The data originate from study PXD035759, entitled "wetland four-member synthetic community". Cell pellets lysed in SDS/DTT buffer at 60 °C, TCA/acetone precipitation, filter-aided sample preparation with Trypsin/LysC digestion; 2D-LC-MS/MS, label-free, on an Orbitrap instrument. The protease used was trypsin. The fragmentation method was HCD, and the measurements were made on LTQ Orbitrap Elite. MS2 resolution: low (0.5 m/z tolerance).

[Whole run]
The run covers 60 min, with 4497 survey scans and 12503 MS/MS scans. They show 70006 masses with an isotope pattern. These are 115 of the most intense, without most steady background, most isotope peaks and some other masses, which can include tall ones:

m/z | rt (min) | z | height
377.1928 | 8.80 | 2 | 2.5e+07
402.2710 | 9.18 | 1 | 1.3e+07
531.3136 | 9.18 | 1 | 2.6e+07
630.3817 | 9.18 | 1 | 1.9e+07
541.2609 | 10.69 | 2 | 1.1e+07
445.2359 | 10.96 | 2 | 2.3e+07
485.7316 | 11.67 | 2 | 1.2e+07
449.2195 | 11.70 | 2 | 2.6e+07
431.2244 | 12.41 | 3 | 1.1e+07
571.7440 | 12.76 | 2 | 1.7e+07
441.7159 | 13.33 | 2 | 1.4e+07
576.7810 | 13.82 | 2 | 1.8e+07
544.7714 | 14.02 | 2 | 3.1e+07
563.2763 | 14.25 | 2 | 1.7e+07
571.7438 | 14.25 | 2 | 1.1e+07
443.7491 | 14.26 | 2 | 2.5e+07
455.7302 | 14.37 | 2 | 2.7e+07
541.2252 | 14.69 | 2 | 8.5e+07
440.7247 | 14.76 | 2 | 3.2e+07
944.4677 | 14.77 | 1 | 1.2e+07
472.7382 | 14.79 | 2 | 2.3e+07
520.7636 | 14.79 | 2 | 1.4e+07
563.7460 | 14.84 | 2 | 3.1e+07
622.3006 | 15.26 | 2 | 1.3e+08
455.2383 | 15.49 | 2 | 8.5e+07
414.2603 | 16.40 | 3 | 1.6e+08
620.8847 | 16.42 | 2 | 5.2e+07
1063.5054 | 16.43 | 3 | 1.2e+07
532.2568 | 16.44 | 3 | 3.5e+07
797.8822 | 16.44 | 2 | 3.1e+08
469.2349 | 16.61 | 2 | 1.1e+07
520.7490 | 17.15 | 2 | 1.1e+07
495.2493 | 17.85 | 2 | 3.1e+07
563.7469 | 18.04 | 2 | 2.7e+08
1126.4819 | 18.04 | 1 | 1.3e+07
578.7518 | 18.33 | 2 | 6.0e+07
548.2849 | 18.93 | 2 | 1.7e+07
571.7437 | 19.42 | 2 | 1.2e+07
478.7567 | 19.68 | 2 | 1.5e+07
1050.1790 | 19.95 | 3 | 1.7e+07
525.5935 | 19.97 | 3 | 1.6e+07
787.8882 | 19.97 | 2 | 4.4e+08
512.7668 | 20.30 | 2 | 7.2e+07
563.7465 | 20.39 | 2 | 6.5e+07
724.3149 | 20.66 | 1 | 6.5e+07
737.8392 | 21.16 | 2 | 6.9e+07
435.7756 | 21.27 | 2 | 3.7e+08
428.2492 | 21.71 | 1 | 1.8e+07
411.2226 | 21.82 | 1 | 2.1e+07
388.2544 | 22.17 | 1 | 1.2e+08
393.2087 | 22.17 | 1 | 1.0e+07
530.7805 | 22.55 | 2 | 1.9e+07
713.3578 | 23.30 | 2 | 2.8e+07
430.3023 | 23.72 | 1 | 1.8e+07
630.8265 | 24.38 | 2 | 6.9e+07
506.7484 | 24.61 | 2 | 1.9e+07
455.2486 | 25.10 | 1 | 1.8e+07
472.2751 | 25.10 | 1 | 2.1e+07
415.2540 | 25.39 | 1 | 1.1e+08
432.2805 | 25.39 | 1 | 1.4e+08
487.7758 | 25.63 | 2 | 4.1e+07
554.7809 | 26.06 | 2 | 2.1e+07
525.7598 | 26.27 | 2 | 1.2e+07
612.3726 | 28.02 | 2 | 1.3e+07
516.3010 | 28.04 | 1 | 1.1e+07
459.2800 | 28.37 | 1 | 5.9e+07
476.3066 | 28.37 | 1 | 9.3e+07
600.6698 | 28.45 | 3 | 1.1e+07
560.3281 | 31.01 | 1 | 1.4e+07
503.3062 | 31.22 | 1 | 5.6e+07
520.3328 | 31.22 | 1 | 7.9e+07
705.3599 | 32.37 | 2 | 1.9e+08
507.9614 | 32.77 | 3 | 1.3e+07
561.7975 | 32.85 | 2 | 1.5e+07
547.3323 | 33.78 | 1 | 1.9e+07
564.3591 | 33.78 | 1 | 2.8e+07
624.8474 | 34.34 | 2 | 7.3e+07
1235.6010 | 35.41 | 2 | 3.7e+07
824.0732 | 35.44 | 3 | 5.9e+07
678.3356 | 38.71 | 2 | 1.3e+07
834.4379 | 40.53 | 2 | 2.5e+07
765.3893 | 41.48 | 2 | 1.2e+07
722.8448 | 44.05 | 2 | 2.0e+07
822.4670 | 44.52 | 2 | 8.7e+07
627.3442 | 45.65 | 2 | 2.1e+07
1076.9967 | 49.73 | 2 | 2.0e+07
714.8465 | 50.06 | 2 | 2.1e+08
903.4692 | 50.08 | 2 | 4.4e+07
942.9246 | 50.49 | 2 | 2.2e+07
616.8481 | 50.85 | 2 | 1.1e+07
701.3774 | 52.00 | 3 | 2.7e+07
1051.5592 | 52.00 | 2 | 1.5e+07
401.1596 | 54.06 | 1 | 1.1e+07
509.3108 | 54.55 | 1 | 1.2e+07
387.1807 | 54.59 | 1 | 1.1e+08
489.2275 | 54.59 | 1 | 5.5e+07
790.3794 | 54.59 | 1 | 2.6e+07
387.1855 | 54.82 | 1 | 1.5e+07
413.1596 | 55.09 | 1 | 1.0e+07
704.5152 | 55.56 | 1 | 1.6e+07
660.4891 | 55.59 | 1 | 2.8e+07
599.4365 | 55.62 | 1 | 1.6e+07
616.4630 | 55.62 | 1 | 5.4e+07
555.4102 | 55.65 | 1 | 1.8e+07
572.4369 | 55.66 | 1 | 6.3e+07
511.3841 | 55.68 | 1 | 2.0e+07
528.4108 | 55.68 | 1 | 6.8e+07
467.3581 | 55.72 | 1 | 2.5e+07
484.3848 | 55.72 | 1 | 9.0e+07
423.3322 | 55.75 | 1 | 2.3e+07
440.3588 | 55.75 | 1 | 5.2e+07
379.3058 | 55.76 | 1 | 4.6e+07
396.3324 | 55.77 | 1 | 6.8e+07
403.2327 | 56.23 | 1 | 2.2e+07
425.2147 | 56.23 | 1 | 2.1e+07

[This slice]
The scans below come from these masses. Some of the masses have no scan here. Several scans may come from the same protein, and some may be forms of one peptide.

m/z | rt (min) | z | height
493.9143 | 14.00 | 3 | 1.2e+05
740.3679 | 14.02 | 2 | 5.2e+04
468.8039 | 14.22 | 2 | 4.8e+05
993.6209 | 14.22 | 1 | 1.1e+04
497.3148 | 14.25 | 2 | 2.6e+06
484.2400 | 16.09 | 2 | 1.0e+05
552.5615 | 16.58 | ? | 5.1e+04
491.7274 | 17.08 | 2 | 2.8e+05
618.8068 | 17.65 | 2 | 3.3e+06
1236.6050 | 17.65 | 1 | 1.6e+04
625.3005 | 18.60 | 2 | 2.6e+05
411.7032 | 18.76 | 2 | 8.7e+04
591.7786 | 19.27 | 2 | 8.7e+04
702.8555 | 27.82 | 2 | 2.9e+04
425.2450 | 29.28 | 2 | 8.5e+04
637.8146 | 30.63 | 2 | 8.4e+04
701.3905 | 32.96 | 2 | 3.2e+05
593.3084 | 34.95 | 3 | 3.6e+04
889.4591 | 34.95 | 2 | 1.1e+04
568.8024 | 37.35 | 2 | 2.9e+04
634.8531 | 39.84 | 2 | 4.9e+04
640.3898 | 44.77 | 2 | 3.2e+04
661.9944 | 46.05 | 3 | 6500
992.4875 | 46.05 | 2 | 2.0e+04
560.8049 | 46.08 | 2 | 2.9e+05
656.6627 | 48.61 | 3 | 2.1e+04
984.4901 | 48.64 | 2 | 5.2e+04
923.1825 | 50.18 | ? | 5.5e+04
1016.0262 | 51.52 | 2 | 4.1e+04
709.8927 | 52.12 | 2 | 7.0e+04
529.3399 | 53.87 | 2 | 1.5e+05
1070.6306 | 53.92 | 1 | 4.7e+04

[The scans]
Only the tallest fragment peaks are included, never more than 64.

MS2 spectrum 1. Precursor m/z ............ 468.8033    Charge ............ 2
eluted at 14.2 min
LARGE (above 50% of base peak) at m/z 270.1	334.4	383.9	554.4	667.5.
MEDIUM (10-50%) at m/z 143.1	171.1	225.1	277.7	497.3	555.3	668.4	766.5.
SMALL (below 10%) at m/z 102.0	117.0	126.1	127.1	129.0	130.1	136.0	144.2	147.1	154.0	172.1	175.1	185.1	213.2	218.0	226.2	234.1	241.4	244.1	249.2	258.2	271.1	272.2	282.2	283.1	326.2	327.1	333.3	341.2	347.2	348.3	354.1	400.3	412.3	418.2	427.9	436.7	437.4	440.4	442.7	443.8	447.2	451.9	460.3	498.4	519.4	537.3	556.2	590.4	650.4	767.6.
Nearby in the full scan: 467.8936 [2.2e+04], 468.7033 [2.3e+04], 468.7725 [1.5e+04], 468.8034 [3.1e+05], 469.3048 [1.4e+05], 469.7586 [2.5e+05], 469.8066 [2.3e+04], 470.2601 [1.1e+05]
Hits:
1. GIVLGPKPR (confidence 99%)
Peak annotations: [(554.4, "y5+"), (383.9, "y7++"), (667.5, "y6+"), (334.4, "y6++"), (270.1, "b3+"), (143.1, "a2+"), (497.3, "y4+"), (171.1, "b2+"), (766.5, "y7+"), (277.7, "y5++"), (668.4, "y6+ isotope"), (555.3, "y5+ isotope"), (767.6, "y7+ isotope"), (498.4, "y4+ isotope"), (440.4, "b5+ or y8++"), (272.2, "y2+"), (175.1, "y1+"), (412.3, "a5+"), (650.4, "y6-NH3+"), (400.3, "y3+"), (519.4, "b6-H2O+")]

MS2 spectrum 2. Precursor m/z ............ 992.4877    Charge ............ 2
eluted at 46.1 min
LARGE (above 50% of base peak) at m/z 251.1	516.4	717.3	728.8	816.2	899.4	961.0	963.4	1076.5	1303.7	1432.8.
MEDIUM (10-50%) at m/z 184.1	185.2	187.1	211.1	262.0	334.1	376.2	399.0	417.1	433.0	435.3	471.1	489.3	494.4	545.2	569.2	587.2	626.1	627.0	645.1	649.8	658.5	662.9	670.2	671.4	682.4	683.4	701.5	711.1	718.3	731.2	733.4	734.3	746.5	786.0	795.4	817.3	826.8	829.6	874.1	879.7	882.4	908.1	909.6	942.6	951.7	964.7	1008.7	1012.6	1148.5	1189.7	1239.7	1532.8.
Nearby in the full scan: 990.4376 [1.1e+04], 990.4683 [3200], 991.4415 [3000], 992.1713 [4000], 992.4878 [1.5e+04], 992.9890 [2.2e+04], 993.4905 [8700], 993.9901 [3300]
Hits:
1. YSTTVENLLM[Oxidation]VNNLNDK (confidence 99%)
Peak annotations: [(717.3, "y6+"), (1432.8, "y12+"), (963.4, "y8+"), (1076.5, "y9+"), (1303.7, "y11+"), (251.1, "b2+"), (376.2, "y3+"), (262.0, "y2+"), (489.3, "y4+"), (718.3, "y6+ isotope"), (334.1, "b3-H2O+"), (1189.7, "y10+"), (795.4, "b7+")]

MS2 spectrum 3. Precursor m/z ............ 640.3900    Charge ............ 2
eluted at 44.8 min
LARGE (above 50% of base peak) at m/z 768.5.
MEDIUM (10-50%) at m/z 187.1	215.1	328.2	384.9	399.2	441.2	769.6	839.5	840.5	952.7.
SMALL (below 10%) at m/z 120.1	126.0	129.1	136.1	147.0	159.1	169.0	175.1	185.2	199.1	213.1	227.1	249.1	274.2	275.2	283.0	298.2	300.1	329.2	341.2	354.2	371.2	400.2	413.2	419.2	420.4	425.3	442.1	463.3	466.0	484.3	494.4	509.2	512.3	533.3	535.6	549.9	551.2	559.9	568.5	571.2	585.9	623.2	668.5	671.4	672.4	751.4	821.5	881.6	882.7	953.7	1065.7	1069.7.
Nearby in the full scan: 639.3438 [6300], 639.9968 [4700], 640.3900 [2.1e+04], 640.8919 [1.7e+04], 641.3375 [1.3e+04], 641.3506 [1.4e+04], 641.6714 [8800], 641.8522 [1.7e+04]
Hits:
1. DVILAPGVNIIR (confidence 99%)
Peak annotations: [(768.5, "y7+"), (328.2, "b3+"), (839.5, "y8+"), (769.6, "y7+ isotope"), (952.7, "y9+"), (215.1, "b2+"), (441.2, "b4+"), (384.9, "y7++"), (187.1, "a2+"), (840.5, "y8+ isotope"), (953.7, "y9+ isotope"), (512.3, "b5+"), (175.1, "y1+"), (413.2, "a4+"), (442.1, "b4+ isotope"), (420.4, "y8++"), (821.5, "y8-H2O+"), (300.1, "a3+"), (671.4, "y6+"), (484.3, "a5+"), (533.3, "y10++"), (1065.7, "y10+"), (494.4, "b5-H2O+")]

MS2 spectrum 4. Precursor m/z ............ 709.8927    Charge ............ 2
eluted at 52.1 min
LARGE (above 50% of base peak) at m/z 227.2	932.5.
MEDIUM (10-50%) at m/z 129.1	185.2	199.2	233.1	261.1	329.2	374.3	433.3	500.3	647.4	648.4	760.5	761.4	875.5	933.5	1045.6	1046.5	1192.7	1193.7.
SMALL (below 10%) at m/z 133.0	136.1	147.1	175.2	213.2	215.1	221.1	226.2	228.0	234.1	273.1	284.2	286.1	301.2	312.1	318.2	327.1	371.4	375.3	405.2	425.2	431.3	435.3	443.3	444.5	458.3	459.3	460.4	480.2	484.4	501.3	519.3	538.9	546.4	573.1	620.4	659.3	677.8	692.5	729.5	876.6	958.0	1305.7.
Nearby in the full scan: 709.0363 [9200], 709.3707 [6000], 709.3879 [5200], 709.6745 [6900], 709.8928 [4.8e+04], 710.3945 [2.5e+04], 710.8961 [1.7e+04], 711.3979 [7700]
Hits:
1. ILFIGDIFGNPGR (confidence 99%)
Peak annotations: [(932.5, "y9+"), (227.2, "b2+"), (199.2, "a2+"), (647.4, "y6+"), (1045.6, "y10+"), (1192.7, "y11+"), (933.5, "y9+ isotope"), (374.3, "b3+"), (329.2, "y3+"), (760.5, "y7+"), (500.3, "y5+"), (875.5, "y8+"), (1193.7, "y11+ isotope"), (1046.5, "y10+ isotope"), (648.4, "y6+ isotope"), (761.4, "y7+ isotope"), (876.6, "y8+ isotope"), (312.1, "y3-NH3+"), (443.3, "y4+"), (175.2, "y1+"), (501.3, "y5+ isotope"), (659.3, "b6+"), (375.3, "b3+ isotope"), (425.2, "y4-H2O+"), (1305.7, "y12+"), (215.1, "y2-NH3+")]

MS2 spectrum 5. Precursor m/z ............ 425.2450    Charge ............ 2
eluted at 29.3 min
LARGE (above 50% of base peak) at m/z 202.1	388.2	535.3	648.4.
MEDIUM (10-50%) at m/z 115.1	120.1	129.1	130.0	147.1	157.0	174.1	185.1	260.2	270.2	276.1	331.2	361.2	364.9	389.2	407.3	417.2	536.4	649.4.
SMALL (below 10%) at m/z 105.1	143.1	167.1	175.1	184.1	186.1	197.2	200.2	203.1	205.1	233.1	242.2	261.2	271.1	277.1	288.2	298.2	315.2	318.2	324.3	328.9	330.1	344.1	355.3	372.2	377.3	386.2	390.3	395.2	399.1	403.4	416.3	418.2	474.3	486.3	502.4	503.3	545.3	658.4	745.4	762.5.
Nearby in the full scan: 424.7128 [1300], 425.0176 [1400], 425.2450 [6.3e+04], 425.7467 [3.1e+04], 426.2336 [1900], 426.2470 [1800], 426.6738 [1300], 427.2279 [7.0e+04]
Hits:
1. SNLFGAIK (confidence 99%)
Peak annotations: [(202.1, "b2+"), (388.2, "y4+"), (535.3, "y5+"), (648.4, "y6+"), (147.1, "y1+"), (260.2, "y2+"), (185.1, "b2-NH3+"), (129.1, "y1-H2O+"), (649.4, "y6+ isotope"), (536.4, "y5+ isotope"), (120.1, "Imm-F"), (174.1, "a2+"), (331.2, "y3+"), (315.2, "b3+"), (298.2, "b3-NH3+"), (242.2, "y2-H2O+"), (745.4, "y7-NH3+"), (416.3, "precursor-H2O++"), (762.5, "y7+"), (184.1, "b2-H2O+")]

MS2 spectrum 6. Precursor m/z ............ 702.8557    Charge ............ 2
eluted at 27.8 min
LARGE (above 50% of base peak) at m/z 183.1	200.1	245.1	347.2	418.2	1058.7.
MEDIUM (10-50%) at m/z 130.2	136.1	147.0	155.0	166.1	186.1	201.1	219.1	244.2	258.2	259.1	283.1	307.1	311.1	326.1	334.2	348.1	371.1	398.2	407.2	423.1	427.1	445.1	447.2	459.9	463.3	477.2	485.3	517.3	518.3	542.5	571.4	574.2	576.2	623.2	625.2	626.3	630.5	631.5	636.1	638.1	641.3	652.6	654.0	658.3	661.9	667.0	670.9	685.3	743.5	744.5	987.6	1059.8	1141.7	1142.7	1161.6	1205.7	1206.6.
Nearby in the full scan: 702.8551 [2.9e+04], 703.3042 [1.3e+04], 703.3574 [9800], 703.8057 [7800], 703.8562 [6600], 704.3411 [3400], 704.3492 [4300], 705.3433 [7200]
Hits:
1. AQM[Oxidation]ADEIIVAAEK (confidence 99%)
Peak annotations: [(418.2, "y4+ or b4+"), (200.1, "b2+"), (1058.7, "y10+"), (347.2, "y3+ or b3+"), (183.1, "b2-NH3+"), (630.5, "y6+"), (517.3, "y5+"), (1059.8, "y10+ isotope"), (987.6, "y9+"), (1205.7, "y11+"), (743.5, "y7+"), (1206.6, "y11+ isotope"), (147.0, "y1+"), (518.3, "y5+ isotope"), (258.2, "y2-H2O+"), (744.5, "y7+ isotope"), (631.5, "y6+ isotope")]

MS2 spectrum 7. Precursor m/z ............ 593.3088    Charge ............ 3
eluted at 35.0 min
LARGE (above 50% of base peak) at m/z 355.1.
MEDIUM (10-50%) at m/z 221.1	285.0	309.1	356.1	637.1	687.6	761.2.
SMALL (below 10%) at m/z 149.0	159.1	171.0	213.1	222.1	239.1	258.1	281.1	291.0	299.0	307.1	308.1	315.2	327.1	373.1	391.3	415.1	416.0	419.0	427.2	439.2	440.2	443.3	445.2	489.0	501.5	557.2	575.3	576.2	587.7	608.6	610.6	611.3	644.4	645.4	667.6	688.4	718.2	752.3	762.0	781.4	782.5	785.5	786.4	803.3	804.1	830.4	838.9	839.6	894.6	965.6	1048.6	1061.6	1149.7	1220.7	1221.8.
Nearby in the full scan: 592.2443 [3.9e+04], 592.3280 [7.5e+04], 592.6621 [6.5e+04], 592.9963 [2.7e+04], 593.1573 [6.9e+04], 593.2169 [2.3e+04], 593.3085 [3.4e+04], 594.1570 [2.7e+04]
Hits:
1. TGVFTGSYAIHPITGEK (confidence 99%)
Peak annotations: [(761.2, "y14++"), (687.6, "y13++"), (637.1, "y12++"), (299.0, "y8+++"), (644.4, "y6+"), (781.4, "y7+"), (315.2, "y3-H2O+"), (159.1, "b2+"), (838.9, "y16++"), (645.4, "y6+ isotope"), (965.6, "y9+"), (894.6, "y8+"), (608.6, "y11++")]

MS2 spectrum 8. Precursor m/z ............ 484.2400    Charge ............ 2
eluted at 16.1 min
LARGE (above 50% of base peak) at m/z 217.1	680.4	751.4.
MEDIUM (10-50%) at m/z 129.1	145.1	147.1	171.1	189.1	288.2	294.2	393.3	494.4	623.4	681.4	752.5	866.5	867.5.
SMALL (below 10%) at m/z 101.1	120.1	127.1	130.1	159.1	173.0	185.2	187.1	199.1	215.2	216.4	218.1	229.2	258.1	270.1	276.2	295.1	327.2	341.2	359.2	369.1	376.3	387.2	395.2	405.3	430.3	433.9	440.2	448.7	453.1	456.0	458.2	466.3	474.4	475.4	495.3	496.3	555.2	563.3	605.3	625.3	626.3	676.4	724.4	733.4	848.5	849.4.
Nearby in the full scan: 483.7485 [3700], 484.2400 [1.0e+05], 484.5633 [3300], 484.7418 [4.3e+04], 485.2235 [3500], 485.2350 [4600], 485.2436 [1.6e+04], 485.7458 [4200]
Hits:
1. SEGAEISFK (confidence 65%)
2. SEAGEISFK (confidence 35%)
These differ by one swap of neighbours.
Peak annotations, assuming the first: [(751.4, "y7+"), (217.1, "b2+"), (189.1, "a2+"), (752.5, "y7+ isotope"), (294.2, "y2+"), (129.1, "y1-H2O+"), (494.4, "y4+"), (147.1, "y1+"), (623.4, "y5+"), (475.4, "precursor-H2O++"), (120.1, "Imm-F"), (199.1, "b2-H2O+"), (605.3, "y5-H2O+"), (327.2, "b4-H2O+"), (495.3, "y4+ isotope"), (276.2, "y2-H2O+"), (676.4, "y6-H2O+"), (733.4, "y7-H2O+")]

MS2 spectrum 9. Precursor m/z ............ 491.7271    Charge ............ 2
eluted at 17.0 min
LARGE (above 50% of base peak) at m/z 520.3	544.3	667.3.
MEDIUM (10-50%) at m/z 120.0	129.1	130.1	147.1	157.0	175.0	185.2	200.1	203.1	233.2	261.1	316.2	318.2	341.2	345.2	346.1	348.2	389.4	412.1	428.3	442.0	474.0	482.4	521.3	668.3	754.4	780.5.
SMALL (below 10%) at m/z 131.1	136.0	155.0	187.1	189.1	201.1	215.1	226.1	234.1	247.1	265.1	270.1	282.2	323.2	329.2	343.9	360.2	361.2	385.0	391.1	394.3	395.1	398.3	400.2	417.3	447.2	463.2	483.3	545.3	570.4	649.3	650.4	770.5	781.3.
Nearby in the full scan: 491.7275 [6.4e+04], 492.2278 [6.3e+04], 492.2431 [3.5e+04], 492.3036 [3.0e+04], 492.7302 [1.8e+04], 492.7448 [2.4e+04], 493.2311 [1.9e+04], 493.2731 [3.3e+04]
Hits:
1. SDIFGDNSK (confidence 99%)
Peak annotations: [(667.3, "y6+"), (520.3, "y5+"), (668.3, "y6+ isotope"), (147.1, "y1+"), (203.1, "b2+"), (129.1, "y1-H2O+"), (316.2, "b3+"), (780.5, "y7+"), (521.3, "y5+ isotope"), (175.0, "a2+"), (348.2, "y3+"), (120.0, "Imm-F"), (781.3, "y7+ isotope"), (649.3, "y6-H2O+")]

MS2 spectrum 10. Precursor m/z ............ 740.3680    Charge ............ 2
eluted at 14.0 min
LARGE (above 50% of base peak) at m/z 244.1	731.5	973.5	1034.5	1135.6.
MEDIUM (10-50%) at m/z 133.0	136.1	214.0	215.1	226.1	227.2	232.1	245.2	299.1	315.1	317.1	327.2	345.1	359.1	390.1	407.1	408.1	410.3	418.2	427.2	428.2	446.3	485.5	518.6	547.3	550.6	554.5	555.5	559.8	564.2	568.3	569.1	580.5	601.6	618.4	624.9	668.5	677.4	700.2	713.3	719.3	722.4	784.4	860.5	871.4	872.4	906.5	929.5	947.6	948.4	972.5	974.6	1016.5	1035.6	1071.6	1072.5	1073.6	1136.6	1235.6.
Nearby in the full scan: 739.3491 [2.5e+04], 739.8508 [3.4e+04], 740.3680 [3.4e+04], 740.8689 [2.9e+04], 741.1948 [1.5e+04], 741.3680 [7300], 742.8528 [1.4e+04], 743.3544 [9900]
Hits:
1. SGSLTSSELAERDK (confidence 99%)
Peak annotations: [(1135.6, "y10+"), (1034.5, "y9+"), (232.1, "b3+"), (947.6, "y8+"), (618.4, "y5+"), (1136.6, "y10+ isotope"), (1035.6, "y9+ isotope"), (568.3, "y10++"), (327.2, "b4-H2O+"), (668.5, "y12++"), (860.5, "y7+"), (446.3, "b5+"), (624.9, "y11++"), (948.4, "y8+ isotope"), (547.3, "y4+"), (929.5, "y8-H2O+"), (418.2, "y3+ or a5+"), (428.2, "b5-H2O+")]

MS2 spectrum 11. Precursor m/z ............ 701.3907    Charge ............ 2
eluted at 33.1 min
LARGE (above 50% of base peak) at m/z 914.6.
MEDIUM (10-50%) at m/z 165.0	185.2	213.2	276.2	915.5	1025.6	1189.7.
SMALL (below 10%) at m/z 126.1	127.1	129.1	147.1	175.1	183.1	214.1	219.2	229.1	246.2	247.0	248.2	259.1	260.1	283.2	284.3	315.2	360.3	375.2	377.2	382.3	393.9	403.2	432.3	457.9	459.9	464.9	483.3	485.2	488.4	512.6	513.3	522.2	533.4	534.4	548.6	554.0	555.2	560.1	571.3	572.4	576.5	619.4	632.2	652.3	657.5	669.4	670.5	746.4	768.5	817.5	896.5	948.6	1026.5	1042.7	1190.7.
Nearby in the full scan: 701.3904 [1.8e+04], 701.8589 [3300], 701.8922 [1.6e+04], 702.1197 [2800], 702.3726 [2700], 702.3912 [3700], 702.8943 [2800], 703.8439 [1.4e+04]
Hits:
1. IVFQPANVTGEVK (confidence 99%)
Peak annotations: [(914.6, "y9+"), (185.2, "a2+"), (915.5, "y9+ isotope"), (213.2, "b2+"), (1189.7, "y11+"), (1025.6, "y10-NH3+"), (533.4, "y5+"), (457.9, "y9++"), (817.5, "y8+"), (1190.7, "y11+ isotope"), (360.3, "b3+"), (746.4, "y7+"), (246.2, "y2+"), (129.1, "y1-H2O+"), (432.3, "y4+"), (1042.7, "y10+"), (147.1, "y1+"), (534.4, "y5+ isotope"), (896.5, "y9-H2O+"), (1026.5, "y10-NH3+ isotope"), (375.2, "y3+"), (488.4, "b4+")]

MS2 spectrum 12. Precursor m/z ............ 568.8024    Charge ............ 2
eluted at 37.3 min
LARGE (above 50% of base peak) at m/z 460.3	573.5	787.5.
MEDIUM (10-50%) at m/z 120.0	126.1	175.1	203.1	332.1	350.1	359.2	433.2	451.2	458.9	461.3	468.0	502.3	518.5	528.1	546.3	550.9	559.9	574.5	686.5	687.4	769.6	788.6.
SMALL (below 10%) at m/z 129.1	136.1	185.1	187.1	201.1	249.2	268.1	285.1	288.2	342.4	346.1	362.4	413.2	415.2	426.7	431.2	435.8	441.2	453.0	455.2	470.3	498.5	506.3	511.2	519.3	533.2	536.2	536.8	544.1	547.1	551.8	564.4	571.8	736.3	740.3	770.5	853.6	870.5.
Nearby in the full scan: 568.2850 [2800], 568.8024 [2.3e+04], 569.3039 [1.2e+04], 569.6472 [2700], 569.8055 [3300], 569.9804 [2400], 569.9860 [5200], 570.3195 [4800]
Hits:
1. DSM[Oxidation]TLLTALR (confidence 99%)
Peak annotations: [(573.5, "y5+"), (460.3, "y4+"), (787.5, "y7+"), (686.5, "y6+"), (559.9, "precursor-H2O++"), (433.2, "b4-H2O+"), (788.6, "y7+ isotope"), (546.3, "b5-H2O+"), (574.5, "y5+ isotope"), (175.1, "a2+ or y1+"), (359.2, "y3+"), (451.2, "b4+"), (461.3, "y4+ isotope"), (350.1, "b3+"), (687.4, "y6+ isotope"), (332.1, "b3-H2O+"), (203.1, "b2+"), (468.0, "y8++"), (288.2, "y2+"), (185.1, "b2-H2O+"), (511.2, "y9++"), (547.1, "b5-H2O+ isotope")]

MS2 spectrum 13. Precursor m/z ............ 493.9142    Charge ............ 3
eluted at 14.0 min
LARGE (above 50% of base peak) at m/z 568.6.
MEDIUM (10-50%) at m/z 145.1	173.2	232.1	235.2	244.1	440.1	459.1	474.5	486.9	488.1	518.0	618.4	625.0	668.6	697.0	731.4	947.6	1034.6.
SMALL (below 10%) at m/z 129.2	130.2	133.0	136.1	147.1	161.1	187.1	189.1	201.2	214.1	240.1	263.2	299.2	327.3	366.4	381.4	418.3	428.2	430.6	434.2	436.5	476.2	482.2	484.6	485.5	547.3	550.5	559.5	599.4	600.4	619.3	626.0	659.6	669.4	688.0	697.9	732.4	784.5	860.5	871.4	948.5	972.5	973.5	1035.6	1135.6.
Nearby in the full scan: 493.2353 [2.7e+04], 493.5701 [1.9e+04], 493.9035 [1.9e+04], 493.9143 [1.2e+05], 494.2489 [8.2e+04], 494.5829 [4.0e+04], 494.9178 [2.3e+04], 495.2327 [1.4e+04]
The same neutral mass as scan 10, in a different charge state and at about the same time. The peaks in common include scan 10's y5+, y7+, y8+, y9+, y10+, y10++, y11++ and y12++.
Hits:
1. SGSLTSSELAERDK (confidence 99%)
Peak annotations: [(568.6, "y10++"), (440.1, "y12-H2O+++"), (668.6, "y12++"), (625.0, "y11++"), (518.0, "y9++"), (697.0, "y13++"), (618.4, "y5+"), (145.1, "b2+"), (173.2, "b4++"), (731.4, "y6+"), (488.1, "precursor-H2O+++"), (232.1, "b3+"), (474.5, "y8++"), (1034.6, "y9+"), (947.6, "y8+"), (244.1, "y2-H2O+"), (147.1, "y1+"), (547.3, "y4+"), (659.6, "y12-H2O++"), (129.2, "y1-H2O+"), (860.5, "y7+"), (619.3, "y5+ isotope"), (1135.6, "y10+"), (732.4, "y6+ isotope"), (214.1, "b3-H2O+"), (418.3, "y3+"), (1035.6, "y9+ isotope"), (428.2, "b5-H2O+"), (948.5, "y8+ isotope"), (600.4, "y5-H2O+"), (327.3, "b4-H2O+")]

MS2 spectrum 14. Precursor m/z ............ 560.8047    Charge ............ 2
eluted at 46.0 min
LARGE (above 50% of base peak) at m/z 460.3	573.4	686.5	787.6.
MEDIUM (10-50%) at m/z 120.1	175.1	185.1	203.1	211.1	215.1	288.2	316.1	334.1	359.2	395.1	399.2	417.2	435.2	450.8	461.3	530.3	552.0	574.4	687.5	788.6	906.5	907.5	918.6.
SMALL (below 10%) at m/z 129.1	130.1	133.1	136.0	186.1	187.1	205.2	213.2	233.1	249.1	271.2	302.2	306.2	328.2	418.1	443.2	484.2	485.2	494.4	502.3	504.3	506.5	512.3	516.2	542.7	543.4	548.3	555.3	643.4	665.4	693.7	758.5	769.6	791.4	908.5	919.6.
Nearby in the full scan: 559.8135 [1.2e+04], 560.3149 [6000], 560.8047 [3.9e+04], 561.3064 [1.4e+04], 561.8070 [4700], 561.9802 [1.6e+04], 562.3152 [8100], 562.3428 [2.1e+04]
Compared with scan 12, the neutral mass is about 16.00 Da lighter. The peaks in common include scan 12's b2+, y2+, y3+, y4+, y5+, y6+ and y7+. Shifted by that mass: scan 12's b3+ to 334.1, b4+ to 435.2.
Hits:
1. DSMTLLTALR (confidence 99%)
Peak annotations: [(573.4, "y5+"), (787.6, "y7+"), (460.3, "y4+"), (686.5, "y6+"), (788.6, "y7+ isotope"), (417.2, "b4-H2O+"), (175.1, "a2+ or y1+"), (574.4, "y5+ isotope"), (687.5, "y6+ isotope"), (185.1, "b2-H2O+"), (316.1, "b3-H2O+"), (359.2, "y3+"), (435.2, "b4+"), (552.0, "precursor-H2O++"), (918.6, "y8+"), (203.1, "b2+"), (450.8, "y8-H2O++"), (530.3, "b5-H2O+"), (288.2, "y2+"), (334.1, "b3+"), (461.3, "y4+ isotope"), (919.6, "y8+ isotope"), (271.2, "y2-NH3+"), (548.3, "b5+"), (555.3, "y5-H2O+"), (769.6, "y7-H2O+"), (643.4, "b6-H2O+"), (306.2, "a3+")]

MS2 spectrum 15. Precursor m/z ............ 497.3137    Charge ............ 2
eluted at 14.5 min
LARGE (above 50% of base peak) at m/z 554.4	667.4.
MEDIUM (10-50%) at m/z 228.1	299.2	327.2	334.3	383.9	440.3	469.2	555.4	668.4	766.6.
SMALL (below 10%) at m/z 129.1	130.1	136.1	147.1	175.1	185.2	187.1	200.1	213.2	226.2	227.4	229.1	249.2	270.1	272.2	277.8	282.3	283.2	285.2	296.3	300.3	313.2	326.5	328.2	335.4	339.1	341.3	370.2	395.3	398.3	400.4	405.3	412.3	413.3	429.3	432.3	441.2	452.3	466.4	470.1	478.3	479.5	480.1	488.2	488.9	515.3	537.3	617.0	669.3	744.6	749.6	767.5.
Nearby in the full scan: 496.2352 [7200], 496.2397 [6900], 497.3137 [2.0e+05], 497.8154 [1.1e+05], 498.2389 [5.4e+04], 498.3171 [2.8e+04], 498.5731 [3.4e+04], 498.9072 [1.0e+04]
Relative to scan 1, the neutral mass is about 57.02 Da heavier. The two peak together, so the shorter may have broken off the longer in the ion source. Recurring here: that scan's y1+, y2+, y5+, y5++, y6+, y6++, y7+ and y7++. Moved by the same mass: scan 1's b2+ to 228.1 (b3+ here), b3+ to 327.2 (b4+ here).
Hits:
1. GGIVLGPKPR (confidence 99%)
Peak annotations: [(554.4, "y5+"), (667.4, "y6+"), (383.9, "y7++"), (228.1, "b3+"), (334.3, "y6++"), (327.2, "b4+"), (766.6, "y7+"), (668.4, "y6+ isotope"), (555.4, "y5+ isotope"), (440.3, "b5+"), (299.2, "a4+"), (469.2, "y9++ or a6+"), (412.3, "a5+"), (272.2, "y2+"), (277.8, "y5++"), (767.5, "y7+ isotope"), (200.1, "a3+"), (537.3, "y5-NH3+"), (175.1, "y1+"), (441.2, "b5+ isotope")]

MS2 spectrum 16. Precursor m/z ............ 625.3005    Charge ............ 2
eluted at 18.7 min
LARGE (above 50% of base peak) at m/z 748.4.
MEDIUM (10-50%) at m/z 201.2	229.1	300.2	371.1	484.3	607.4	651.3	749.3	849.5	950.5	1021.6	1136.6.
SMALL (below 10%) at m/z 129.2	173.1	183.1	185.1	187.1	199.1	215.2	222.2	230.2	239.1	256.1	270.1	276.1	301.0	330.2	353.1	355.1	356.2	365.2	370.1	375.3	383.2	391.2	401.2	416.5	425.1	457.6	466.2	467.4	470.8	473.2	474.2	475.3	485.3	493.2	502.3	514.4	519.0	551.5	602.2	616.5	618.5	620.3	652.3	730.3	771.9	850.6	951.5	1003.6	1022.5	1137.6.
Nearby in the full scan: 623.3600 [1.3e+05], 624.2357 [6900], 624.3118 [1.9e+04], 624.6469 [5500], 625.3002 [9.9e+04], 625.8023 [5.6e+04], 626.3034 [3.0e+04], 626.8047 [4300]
Hits:
1. IDATTPPYDEK (confidence 99%)
Peak annotations: [(748.4, "y6+"), (229.1, "b2+"), (749.3, "y6+ isotope"), (1021.6, "y9+"), (849.5, "y7+"), (950.5, "y8+"), (484.3, "b5-H2O+"), (300.2, "b3+"), (1136.6, "y10+"), (201.2, "a2+"), (651.3, "y5+"), (1022.5, "y9+ isotope"), (1137.6, "y10+ isotope"), (416.5, "y7-H2O++"), (383.2, "b4-H2O+"), (401.2, "b4+"), (850.6, "y7+ isotope"), (730.3, "y6-H2O+"), (502.3, "b5+"), (485.3, "b5-H2O+ isotope"), (951.5, "y8+ isotope"), (652.3, "y5+ isotope"), (391.2, "y3+"), (276.1, "y2+")]

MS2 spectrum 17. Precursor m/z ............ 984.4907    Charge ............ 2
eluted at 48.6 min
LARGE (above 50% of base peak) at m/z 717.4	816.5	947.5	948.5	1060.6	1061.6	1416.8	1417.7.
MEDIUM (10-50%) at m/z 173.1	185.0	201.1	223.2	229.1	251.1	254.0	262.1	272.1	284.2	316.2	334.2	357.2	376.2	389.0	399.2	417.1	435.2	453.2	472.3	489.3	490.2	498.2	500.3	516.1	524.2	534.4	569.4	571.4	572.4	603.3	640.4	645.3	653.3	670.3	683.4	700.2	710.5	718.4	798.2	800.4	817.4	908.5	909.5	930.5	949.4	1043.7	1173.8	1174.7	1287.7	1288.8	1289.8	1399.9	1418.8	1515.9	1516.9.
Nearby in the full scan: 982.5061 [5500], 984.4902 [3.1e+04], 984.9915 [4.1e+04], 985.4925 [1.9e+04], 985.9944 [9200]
Compared with scan 2, the neutral mass is about 15.99 Da lighter. The peaks in common include that scan's b2+, y2+, y3+, y4+ and y6+. Shifted by that mass: scan 2's y8+ to 947.5, y9+ to 1060.6, y10+ to 1173.8, y11+ to 1287.7, y12+ to 1416.8.
Hits:
1. YSTTVENLLMVNNLNDK (confidence 99%)
Peak annotations: [(947.5, "y8+"), (717.4, "y6+"), (1060.6, "y9+"), (1416.8, "y12+"), (1417.7, "y12+ isotope"), (1061.6, "y9+ isotope"), (816.5, "y7+"), (948.5, "y8+ isotope"), (1287.7, "y11+"), (435.2, "b4-H2O+"), (817.4, "y7+ isotope"), (376.2, "y3+"), (718.4, "y6+ isotope"), (489.3, "y4+"), (603.3, "y5+"), (1288.8, "y11+ isotope"), (1173.8, "y10+"), (251.1, "b2+"), (1515.9, "y13+"), (334.2, "b3-H2O+"), (524.2, "a5+"), (453.2, "b4+"), (534.4, "b5-H2O+"), (908.5, "b8+"), (1174.7, "y10+ isotope"), (930.5, "y8-NH3+"), (262.1, "y2+"), (223.2, "a2+"), (653.3, "a6+"), (1516.9, "y13+ isotope"), (472.3, "y4-NH3+"), (490.2, "y4+ isotope")]

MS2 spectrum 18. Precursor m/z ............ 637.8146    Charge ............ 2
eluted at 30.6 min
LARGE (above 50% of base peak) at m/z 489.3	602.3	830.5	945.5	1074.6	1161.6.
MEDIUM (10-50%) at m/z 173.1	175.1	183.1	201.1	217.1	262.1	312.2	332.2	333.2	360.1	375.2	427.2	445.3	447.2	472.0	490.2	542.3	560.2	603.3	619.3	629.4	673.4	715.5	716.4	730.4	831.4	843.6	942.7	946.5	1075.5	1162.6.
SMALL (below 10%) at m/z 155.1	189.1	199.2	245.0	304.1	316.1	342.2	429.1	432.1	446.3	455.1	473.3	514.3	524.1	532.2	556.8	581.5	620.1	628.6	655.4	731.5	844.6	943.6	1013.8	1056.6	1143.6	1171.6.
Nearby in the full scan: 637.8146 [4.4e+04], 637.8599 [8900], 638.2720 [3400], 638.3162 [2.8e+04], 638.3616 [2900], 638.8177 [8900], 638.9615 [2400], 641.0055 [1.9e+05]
Hits:
1. LSEDDIINAER (confidence 99%)
Peak annotations: [(602.3, "y5+"), (489.3, "y4+"), (945.5, "y8+"), (1074.6, "y9+"), (1161.6, "y10+"), (830.5, "y7+"), (201.1, "b2+"), (173.1, "a2+"), (715.5, "y6+"), (1162.6, "y10+ isotope"), (946.5, "y8+ isotope"), (603.3, "y5+ isotope"), (1075.5, "y9+ isotope"), (560.2, "b5+"), (183.1, "b2-H2O+"), (375.2, "y3+"), (312.2, "b3-H2O+"), (175.1, "y1+"), (542.3, "b5-H2O+"), (831.4, "y7+ isotope"), (445.3, "b4+"), (490.2, "y4+ isotope"), (716.4, "y6+ isotope"), (673.4, "b6+"), (427.2, "b4-H2O+"), (1143.6, "y10-H2O+"), (655.4, "b6-H2O+"), (1056.6, "y9-H2O+"), (581.5, "y10++"), (304.1, "y2+")]

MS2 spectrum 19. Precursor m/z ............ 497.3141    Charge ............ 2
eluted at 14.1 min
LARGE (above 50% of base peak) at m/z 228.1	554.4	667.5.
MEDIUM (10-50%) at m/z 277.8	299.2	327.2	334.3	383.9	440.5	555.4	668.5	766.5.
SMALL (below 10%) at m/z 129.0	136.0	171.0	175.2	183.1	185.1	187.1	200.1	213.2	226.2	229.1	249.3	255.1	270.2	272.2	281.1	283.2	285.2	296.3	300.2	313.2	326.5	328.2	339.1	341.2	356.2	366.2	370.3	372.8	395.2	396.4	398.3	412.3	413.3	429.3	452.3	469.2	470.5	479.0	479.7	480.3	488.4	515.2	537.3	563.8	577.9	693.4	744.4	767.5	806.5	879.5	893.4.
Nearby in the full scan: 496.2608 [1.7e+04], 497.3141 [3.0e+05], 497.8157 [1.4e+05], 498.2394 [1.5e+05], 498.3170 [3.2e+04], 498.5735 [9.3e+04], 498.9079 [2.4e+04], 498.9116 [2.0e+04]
The same precursor as scan 15 and at about the same time. Shared peaks include scan 15's y1+, y2+, y5+, y5++, y6+, y6++, y7+ and y7++.
Hits:
1. GGIVLGPKPR (confidence 99%)
Peak annotations: [(554.4, "y5+"), (667.5, "y6+"), (228.1, "b3+"), (383.9, "y7++"), (327.2, "b4+"), (334.3, "y6++"), (766.5, "y7+"), (555.4, "y5+ isotope"), (668.5, "y6+ isotope"), (440.5, "y8++"), (299.2, "a4+"), (277.8, "y5++"), (412.3, "a5+"), (469.2, "y9++ or a6+"), (767.5, "y7+ isotope"), (272.2, "y2+"), (488.4, "precursor-H2O++"), (200.1, "a3+"), (537.3, "y5-NH3+"), (175.2, "y1+")]

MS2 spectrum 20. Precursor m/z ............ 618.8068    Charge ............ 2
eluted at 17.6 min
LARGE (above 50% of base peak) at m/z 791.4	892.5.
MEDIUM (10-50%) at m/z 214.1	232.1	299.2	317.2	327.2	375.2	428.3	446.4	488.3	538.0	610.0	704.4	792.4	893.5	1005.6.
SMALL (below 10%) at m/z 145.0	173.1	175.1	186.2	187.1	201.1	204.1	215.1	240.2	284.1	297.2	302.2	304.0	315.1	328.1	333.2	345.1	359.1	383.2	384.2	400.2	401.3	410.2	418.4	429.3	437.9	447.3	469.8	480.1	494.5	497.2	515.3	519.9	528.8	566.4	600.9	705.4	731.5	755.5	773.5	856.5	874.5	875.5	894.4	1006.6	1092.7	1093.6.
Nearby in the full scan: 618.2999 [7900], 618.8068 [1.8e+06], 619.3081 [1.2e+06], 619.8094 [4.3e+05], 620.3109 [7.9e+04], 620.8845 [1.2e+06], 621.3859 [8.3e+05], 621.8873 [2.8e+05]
Against scan 13, the neutral mass is about 243.12 Da lighter. The peaks in common include that scan's b2+ and b3+. Shifted by that mass: scan 13's y3+ to 175.1 (y1+ here), y5+ to 375.2 (y3+ here), y6+ to 488.3 (y4+ here), y8+ to 704.4 (y6+ here), y9+ to 791.4 (y7+ here).
Hits:
1. SGSLTSSELAER (confidence 99%)
Peak annotations: [(892.5, "y8+"), (791.4, "y7+"), (893.5, "y8+ isotope"), (704.4, "y6+"), (232.1, "b3+"), (792.4, "y7+ isotope"), (610.0, "precursor-H2O++"), (538.0, "y10-H2O++"), (488.3, "y4+"), (327.2, "b4-H2O+"), (1005.6, "y9+"), (428.3, "b5-H2O+"), (214.1, "b3-H2O+"), (375.2, "y3+"), (446.4, "b5+"), (317.2, "a4+"), (145.0, "b2+"), (705.4, "y6+ isotope"), (175.1, "y1+"), (204.1, "a3+"), (874.5, "y8-H2O+"), (515.3, "b6-H2O+"), (1006.6, "y9+ isotope"), (345.1, "b4+"), (1092.7, "y10+"), (447.3, "b5+ isotope"), (1093.6, "y10+ isotope")]

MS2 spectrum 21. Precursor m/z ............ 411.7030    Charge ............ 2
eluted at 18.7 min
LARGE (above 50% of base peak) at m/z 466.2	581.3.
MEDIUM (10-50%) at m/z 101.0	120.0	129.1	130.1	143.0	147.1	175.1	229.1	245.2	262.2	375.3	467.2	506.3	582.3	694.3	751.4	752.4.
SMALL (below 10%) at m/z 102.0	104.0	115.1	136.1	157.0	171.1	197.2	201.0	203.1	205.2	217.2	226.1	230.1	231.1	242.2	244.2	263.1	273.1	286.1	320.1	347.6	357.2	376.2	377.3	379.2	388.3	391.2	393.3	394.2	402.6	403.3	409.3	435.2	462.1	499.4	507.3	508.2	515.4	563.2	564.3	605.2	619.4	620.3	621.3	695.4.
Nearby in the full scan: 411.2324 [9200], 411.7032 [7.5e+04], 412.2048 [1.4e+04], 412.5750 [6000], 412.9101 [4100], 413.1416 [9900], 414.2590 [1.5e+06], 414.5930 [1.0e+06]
Hits:
1. AGIDGFDK (confidence 99%)
Peak annotations: [(581.3, "y5+"), (466.2, "y4+"), (129.1, "b2+"), (262.2, "y2+"), (751.4, "y7+"), (582.3, "y5+ isotope"), (752.4, "y7+ isotope"), (147.1, "y1+"), (694.3, "y6+"), (120.0, "Imm-F"), (101.0, "a2+"), (467.2, "y4+ isotope"), (245.2, "y2-NH3+"), (409.3, "y3+"), (244.2, "y2-H2O+"), (563.2, "y5-H2O+"), (695.4, "y6+ isotope"), (357.2, "b4+"), (242.2, "b3+")]

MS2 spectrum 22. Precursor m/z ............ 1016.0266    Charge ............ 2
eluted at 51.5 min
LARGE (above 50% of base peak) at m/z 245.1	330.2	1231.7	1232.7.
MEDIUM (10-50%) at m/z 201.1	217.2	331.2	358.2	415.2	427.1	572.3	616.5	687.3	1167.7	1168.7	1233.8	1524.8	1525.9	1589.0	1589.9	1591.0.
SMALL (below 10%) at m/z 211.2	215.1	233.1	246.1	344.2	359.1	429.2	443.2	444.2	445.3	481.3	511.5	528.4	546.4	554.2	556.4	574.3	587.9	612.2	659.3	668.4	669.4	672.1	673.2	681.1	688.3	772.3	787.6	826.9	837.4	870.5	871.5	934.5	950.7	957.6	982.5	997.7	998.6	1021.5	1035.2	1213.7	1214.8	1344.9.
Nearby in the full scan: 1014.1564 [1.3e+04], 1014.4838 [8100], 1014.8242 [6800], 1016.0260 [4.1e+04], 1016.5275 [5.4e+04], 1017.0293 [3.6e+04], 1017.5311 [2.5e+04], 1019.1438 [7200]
Hits:
1. VDDIPFIPLSGLM[Oxidation]GDNLAK (confidence 99%)
Peak annotations: [(1231.7, "y12+"), (330.2, "b3+"), (1232.7, "y12+ isotope"), (687.3, "b6+"), (616.5, "y12++"), (1589.0, "y15+"), (415.2, "a4+"), (1589.9, "y15+ isotope"), (201.1, "y2-NH3+"), (215.1, "b2+"), (934.5, "y9+"), (688.3, "b6+ isotope"), (1344.9, "y13+"), (1021.5, "y10+"), (443.2, "b4+"), (957.6, "y18-H2O++"), (511.5, "y10++"), (1213.7, "y12-H2O+"), (659.3, "a6+"), (982.5, "a9+")]

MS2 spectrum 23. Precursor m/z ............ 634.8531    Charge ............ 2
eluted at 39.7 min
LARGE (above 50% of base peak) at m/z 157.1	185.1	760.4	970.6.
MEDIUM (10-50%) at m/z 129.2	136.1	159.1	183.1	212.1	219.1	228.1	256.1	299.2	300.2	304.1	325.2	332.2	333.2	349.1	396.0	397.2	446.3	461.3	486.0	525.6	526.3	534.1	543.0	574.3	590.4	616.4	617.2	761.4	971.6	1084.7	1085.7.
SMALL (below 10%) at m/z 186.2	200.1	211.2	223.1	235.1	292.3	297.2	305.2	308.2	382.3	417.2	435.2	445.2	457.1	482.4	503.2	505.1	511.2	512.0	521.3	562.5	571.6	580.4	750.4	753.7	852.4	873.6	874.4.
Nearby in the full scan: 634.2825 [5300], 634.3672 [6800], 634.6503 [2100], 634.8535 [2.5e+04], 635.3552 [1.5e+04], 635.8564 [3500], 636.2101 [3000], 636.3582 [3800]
Hits:
1. AINPLWIENAK (confidence 99%)
Peak annotations: [(970.6, "y8+"), (760.4, "y6+"), (157.1, "a2+"), (185.1, "b2+"), (971.6, "y8+ isotope"), (574.3, "y5+"), (486.0, "y8++"), (332.2, "y3+"), (543.0, "y9++"), (299.2, "b3+"), (1084.7, "y9+"), (761.4, "y6+ isotope"), (461.3, "y4+"), (1085.7, "y9+ isotope"), (159.1, "Imm-W"), (873.6, "y7+"), (200.1, "y2-H2O+")]

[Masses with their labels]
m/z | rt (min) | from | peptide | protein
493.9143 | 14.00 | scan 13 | SGSLTSSELAERDK | UPF0291 protein Ccel_0587 (B8I744)
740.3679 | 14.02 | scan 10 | SGSLTSSELAERDK | UPF0291 protein Ccel_0587 (B8I744)
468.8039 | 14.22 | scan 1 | GIVLGPKPR | rplD
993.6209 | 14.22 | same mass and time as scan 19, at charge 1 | GGIVLGPKPR | rplD
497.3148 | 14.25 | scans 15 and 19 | GGIVLGPKPR | rplD
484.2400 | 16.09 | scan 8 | SEGAEISFK (uncertain) | leuS, if the peptide is right
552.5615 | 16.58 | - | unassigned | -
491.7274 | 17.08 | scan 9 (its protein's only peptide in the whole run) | SDIFGDNSK | Membrane fusion protein (B8I752) (rests on one peptide)
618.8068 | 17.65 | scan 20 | SGSLTSSELAER | UPF0291 protein Ccel_0587 (B8I744)
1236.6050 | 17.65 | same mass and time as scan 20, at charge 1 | SGSLTSSELAER | UPF0291 protein Ccel_0587 (B8I744)
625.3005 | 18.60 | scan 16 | IDATTPPYDEK | tuf
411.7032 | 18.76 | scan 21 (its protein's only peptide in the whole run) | AGIDGFDK | Lytic transglycosylase catalytic (B8I3Y5) (rests on one peptide)
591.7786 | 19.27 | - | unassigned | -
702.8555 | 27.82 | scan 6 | AQM[Oxidation]ADEIIVAAEK | atpF
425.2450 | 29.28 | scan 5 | SNLFGAIK | PP-loop domain protein (B8I1Q8)
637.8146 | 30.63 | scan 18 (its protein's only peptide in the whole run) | LSEDDIINAER | Knr4/Smi1-like domain-containing protein (B8I223) (rests on one peptide)
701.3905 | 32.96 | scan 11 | IVFQPANVTGEVK | tuf
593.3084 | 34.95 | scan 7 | TGVFTGSYAIHPITGEK | leuS
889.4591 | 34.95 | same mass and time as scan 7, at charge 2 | TGVFTGSYAIHPITGEK | leuS
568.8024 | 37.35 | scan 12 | DSM[Oxidation]TLLTALR | PP-loop domain protein (B8I1Q8)
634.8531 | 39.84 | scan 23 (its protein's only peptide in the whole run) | AINPLWIENAK | Extracellular solute-binding protein family 1 (B8I998) (rests on one peptide)
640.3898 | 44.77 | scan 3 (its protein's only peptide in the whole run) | DVILAPGVNIIR | Glycoside hydrolase family 3 domain protein (B8I618) (rests on one peptide)
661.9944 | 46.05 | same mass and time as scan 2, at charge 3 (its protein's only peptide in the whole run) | YSTTVENLLM[Oxidation]VNNLNDK | Peptidoglycan-binding LysM (B8I3T2) (rests on one peptide)
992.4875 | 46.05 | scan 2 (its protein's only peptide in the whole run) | YSTTVENLLM[Oxidation]VNNLNDK | Peptidoglycan-binding LysM (B8I3T2) (rests on one peptide)
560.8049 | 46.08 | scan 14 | DSMTLLTALR | PP-loop domain protein (B8I1Q8)
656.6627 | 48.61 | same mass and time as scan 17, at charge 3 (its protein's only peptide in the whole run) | YSTTVENLLMVNNLNDK | Peptidoglycan-binding LysM (B8I3T2) (rests on one peptide)
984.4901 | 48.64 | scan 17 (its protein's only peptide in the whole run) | YSTTVENLLMVNNLNDK | Peptidoglycan-binding LysM (B8I3T2) (rests on one peptide)
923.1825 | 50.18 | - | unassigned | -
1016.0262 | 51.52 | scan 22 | VDDIPFIPLSGLM[Oxidation]GDNLAK | tuf
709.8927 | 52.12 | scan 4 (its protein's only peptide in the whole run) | ILFIGDIFGNPGR | Metallophosphoesterase (B8I763) (rests on one peptide)
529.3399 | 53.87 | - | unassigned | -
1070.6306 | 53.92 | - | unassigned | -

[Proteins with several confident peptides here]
- Scans 1, 15 and 19: 2 peptides of Large ribosomal subunit protein uL4 (rplD, B8I7Y0). These scans cover residues 86-95 of its 207 residues.
- Scans 5, 12 and 14: 2 peptides of PP-loop domain protein (Ccel_3405, B8I1Q8). These scans cover residues 36-45 and 223-230 of its 239 residues.
- Scans 10, 13 and 20: 2 peptides of UPF0291 protein Ccel_0587 (Ccel_0587, B8I744). These scans cover residues 18-31 of its 67 residues.
- Scans 11, 16 and 22: 3 peptides of Elongation factor 1-alpha (tuf, F4BU75, Methanothrix soehngenii). These scans cover residues 148-158, 178-196 and 259-271 of its 424 residues.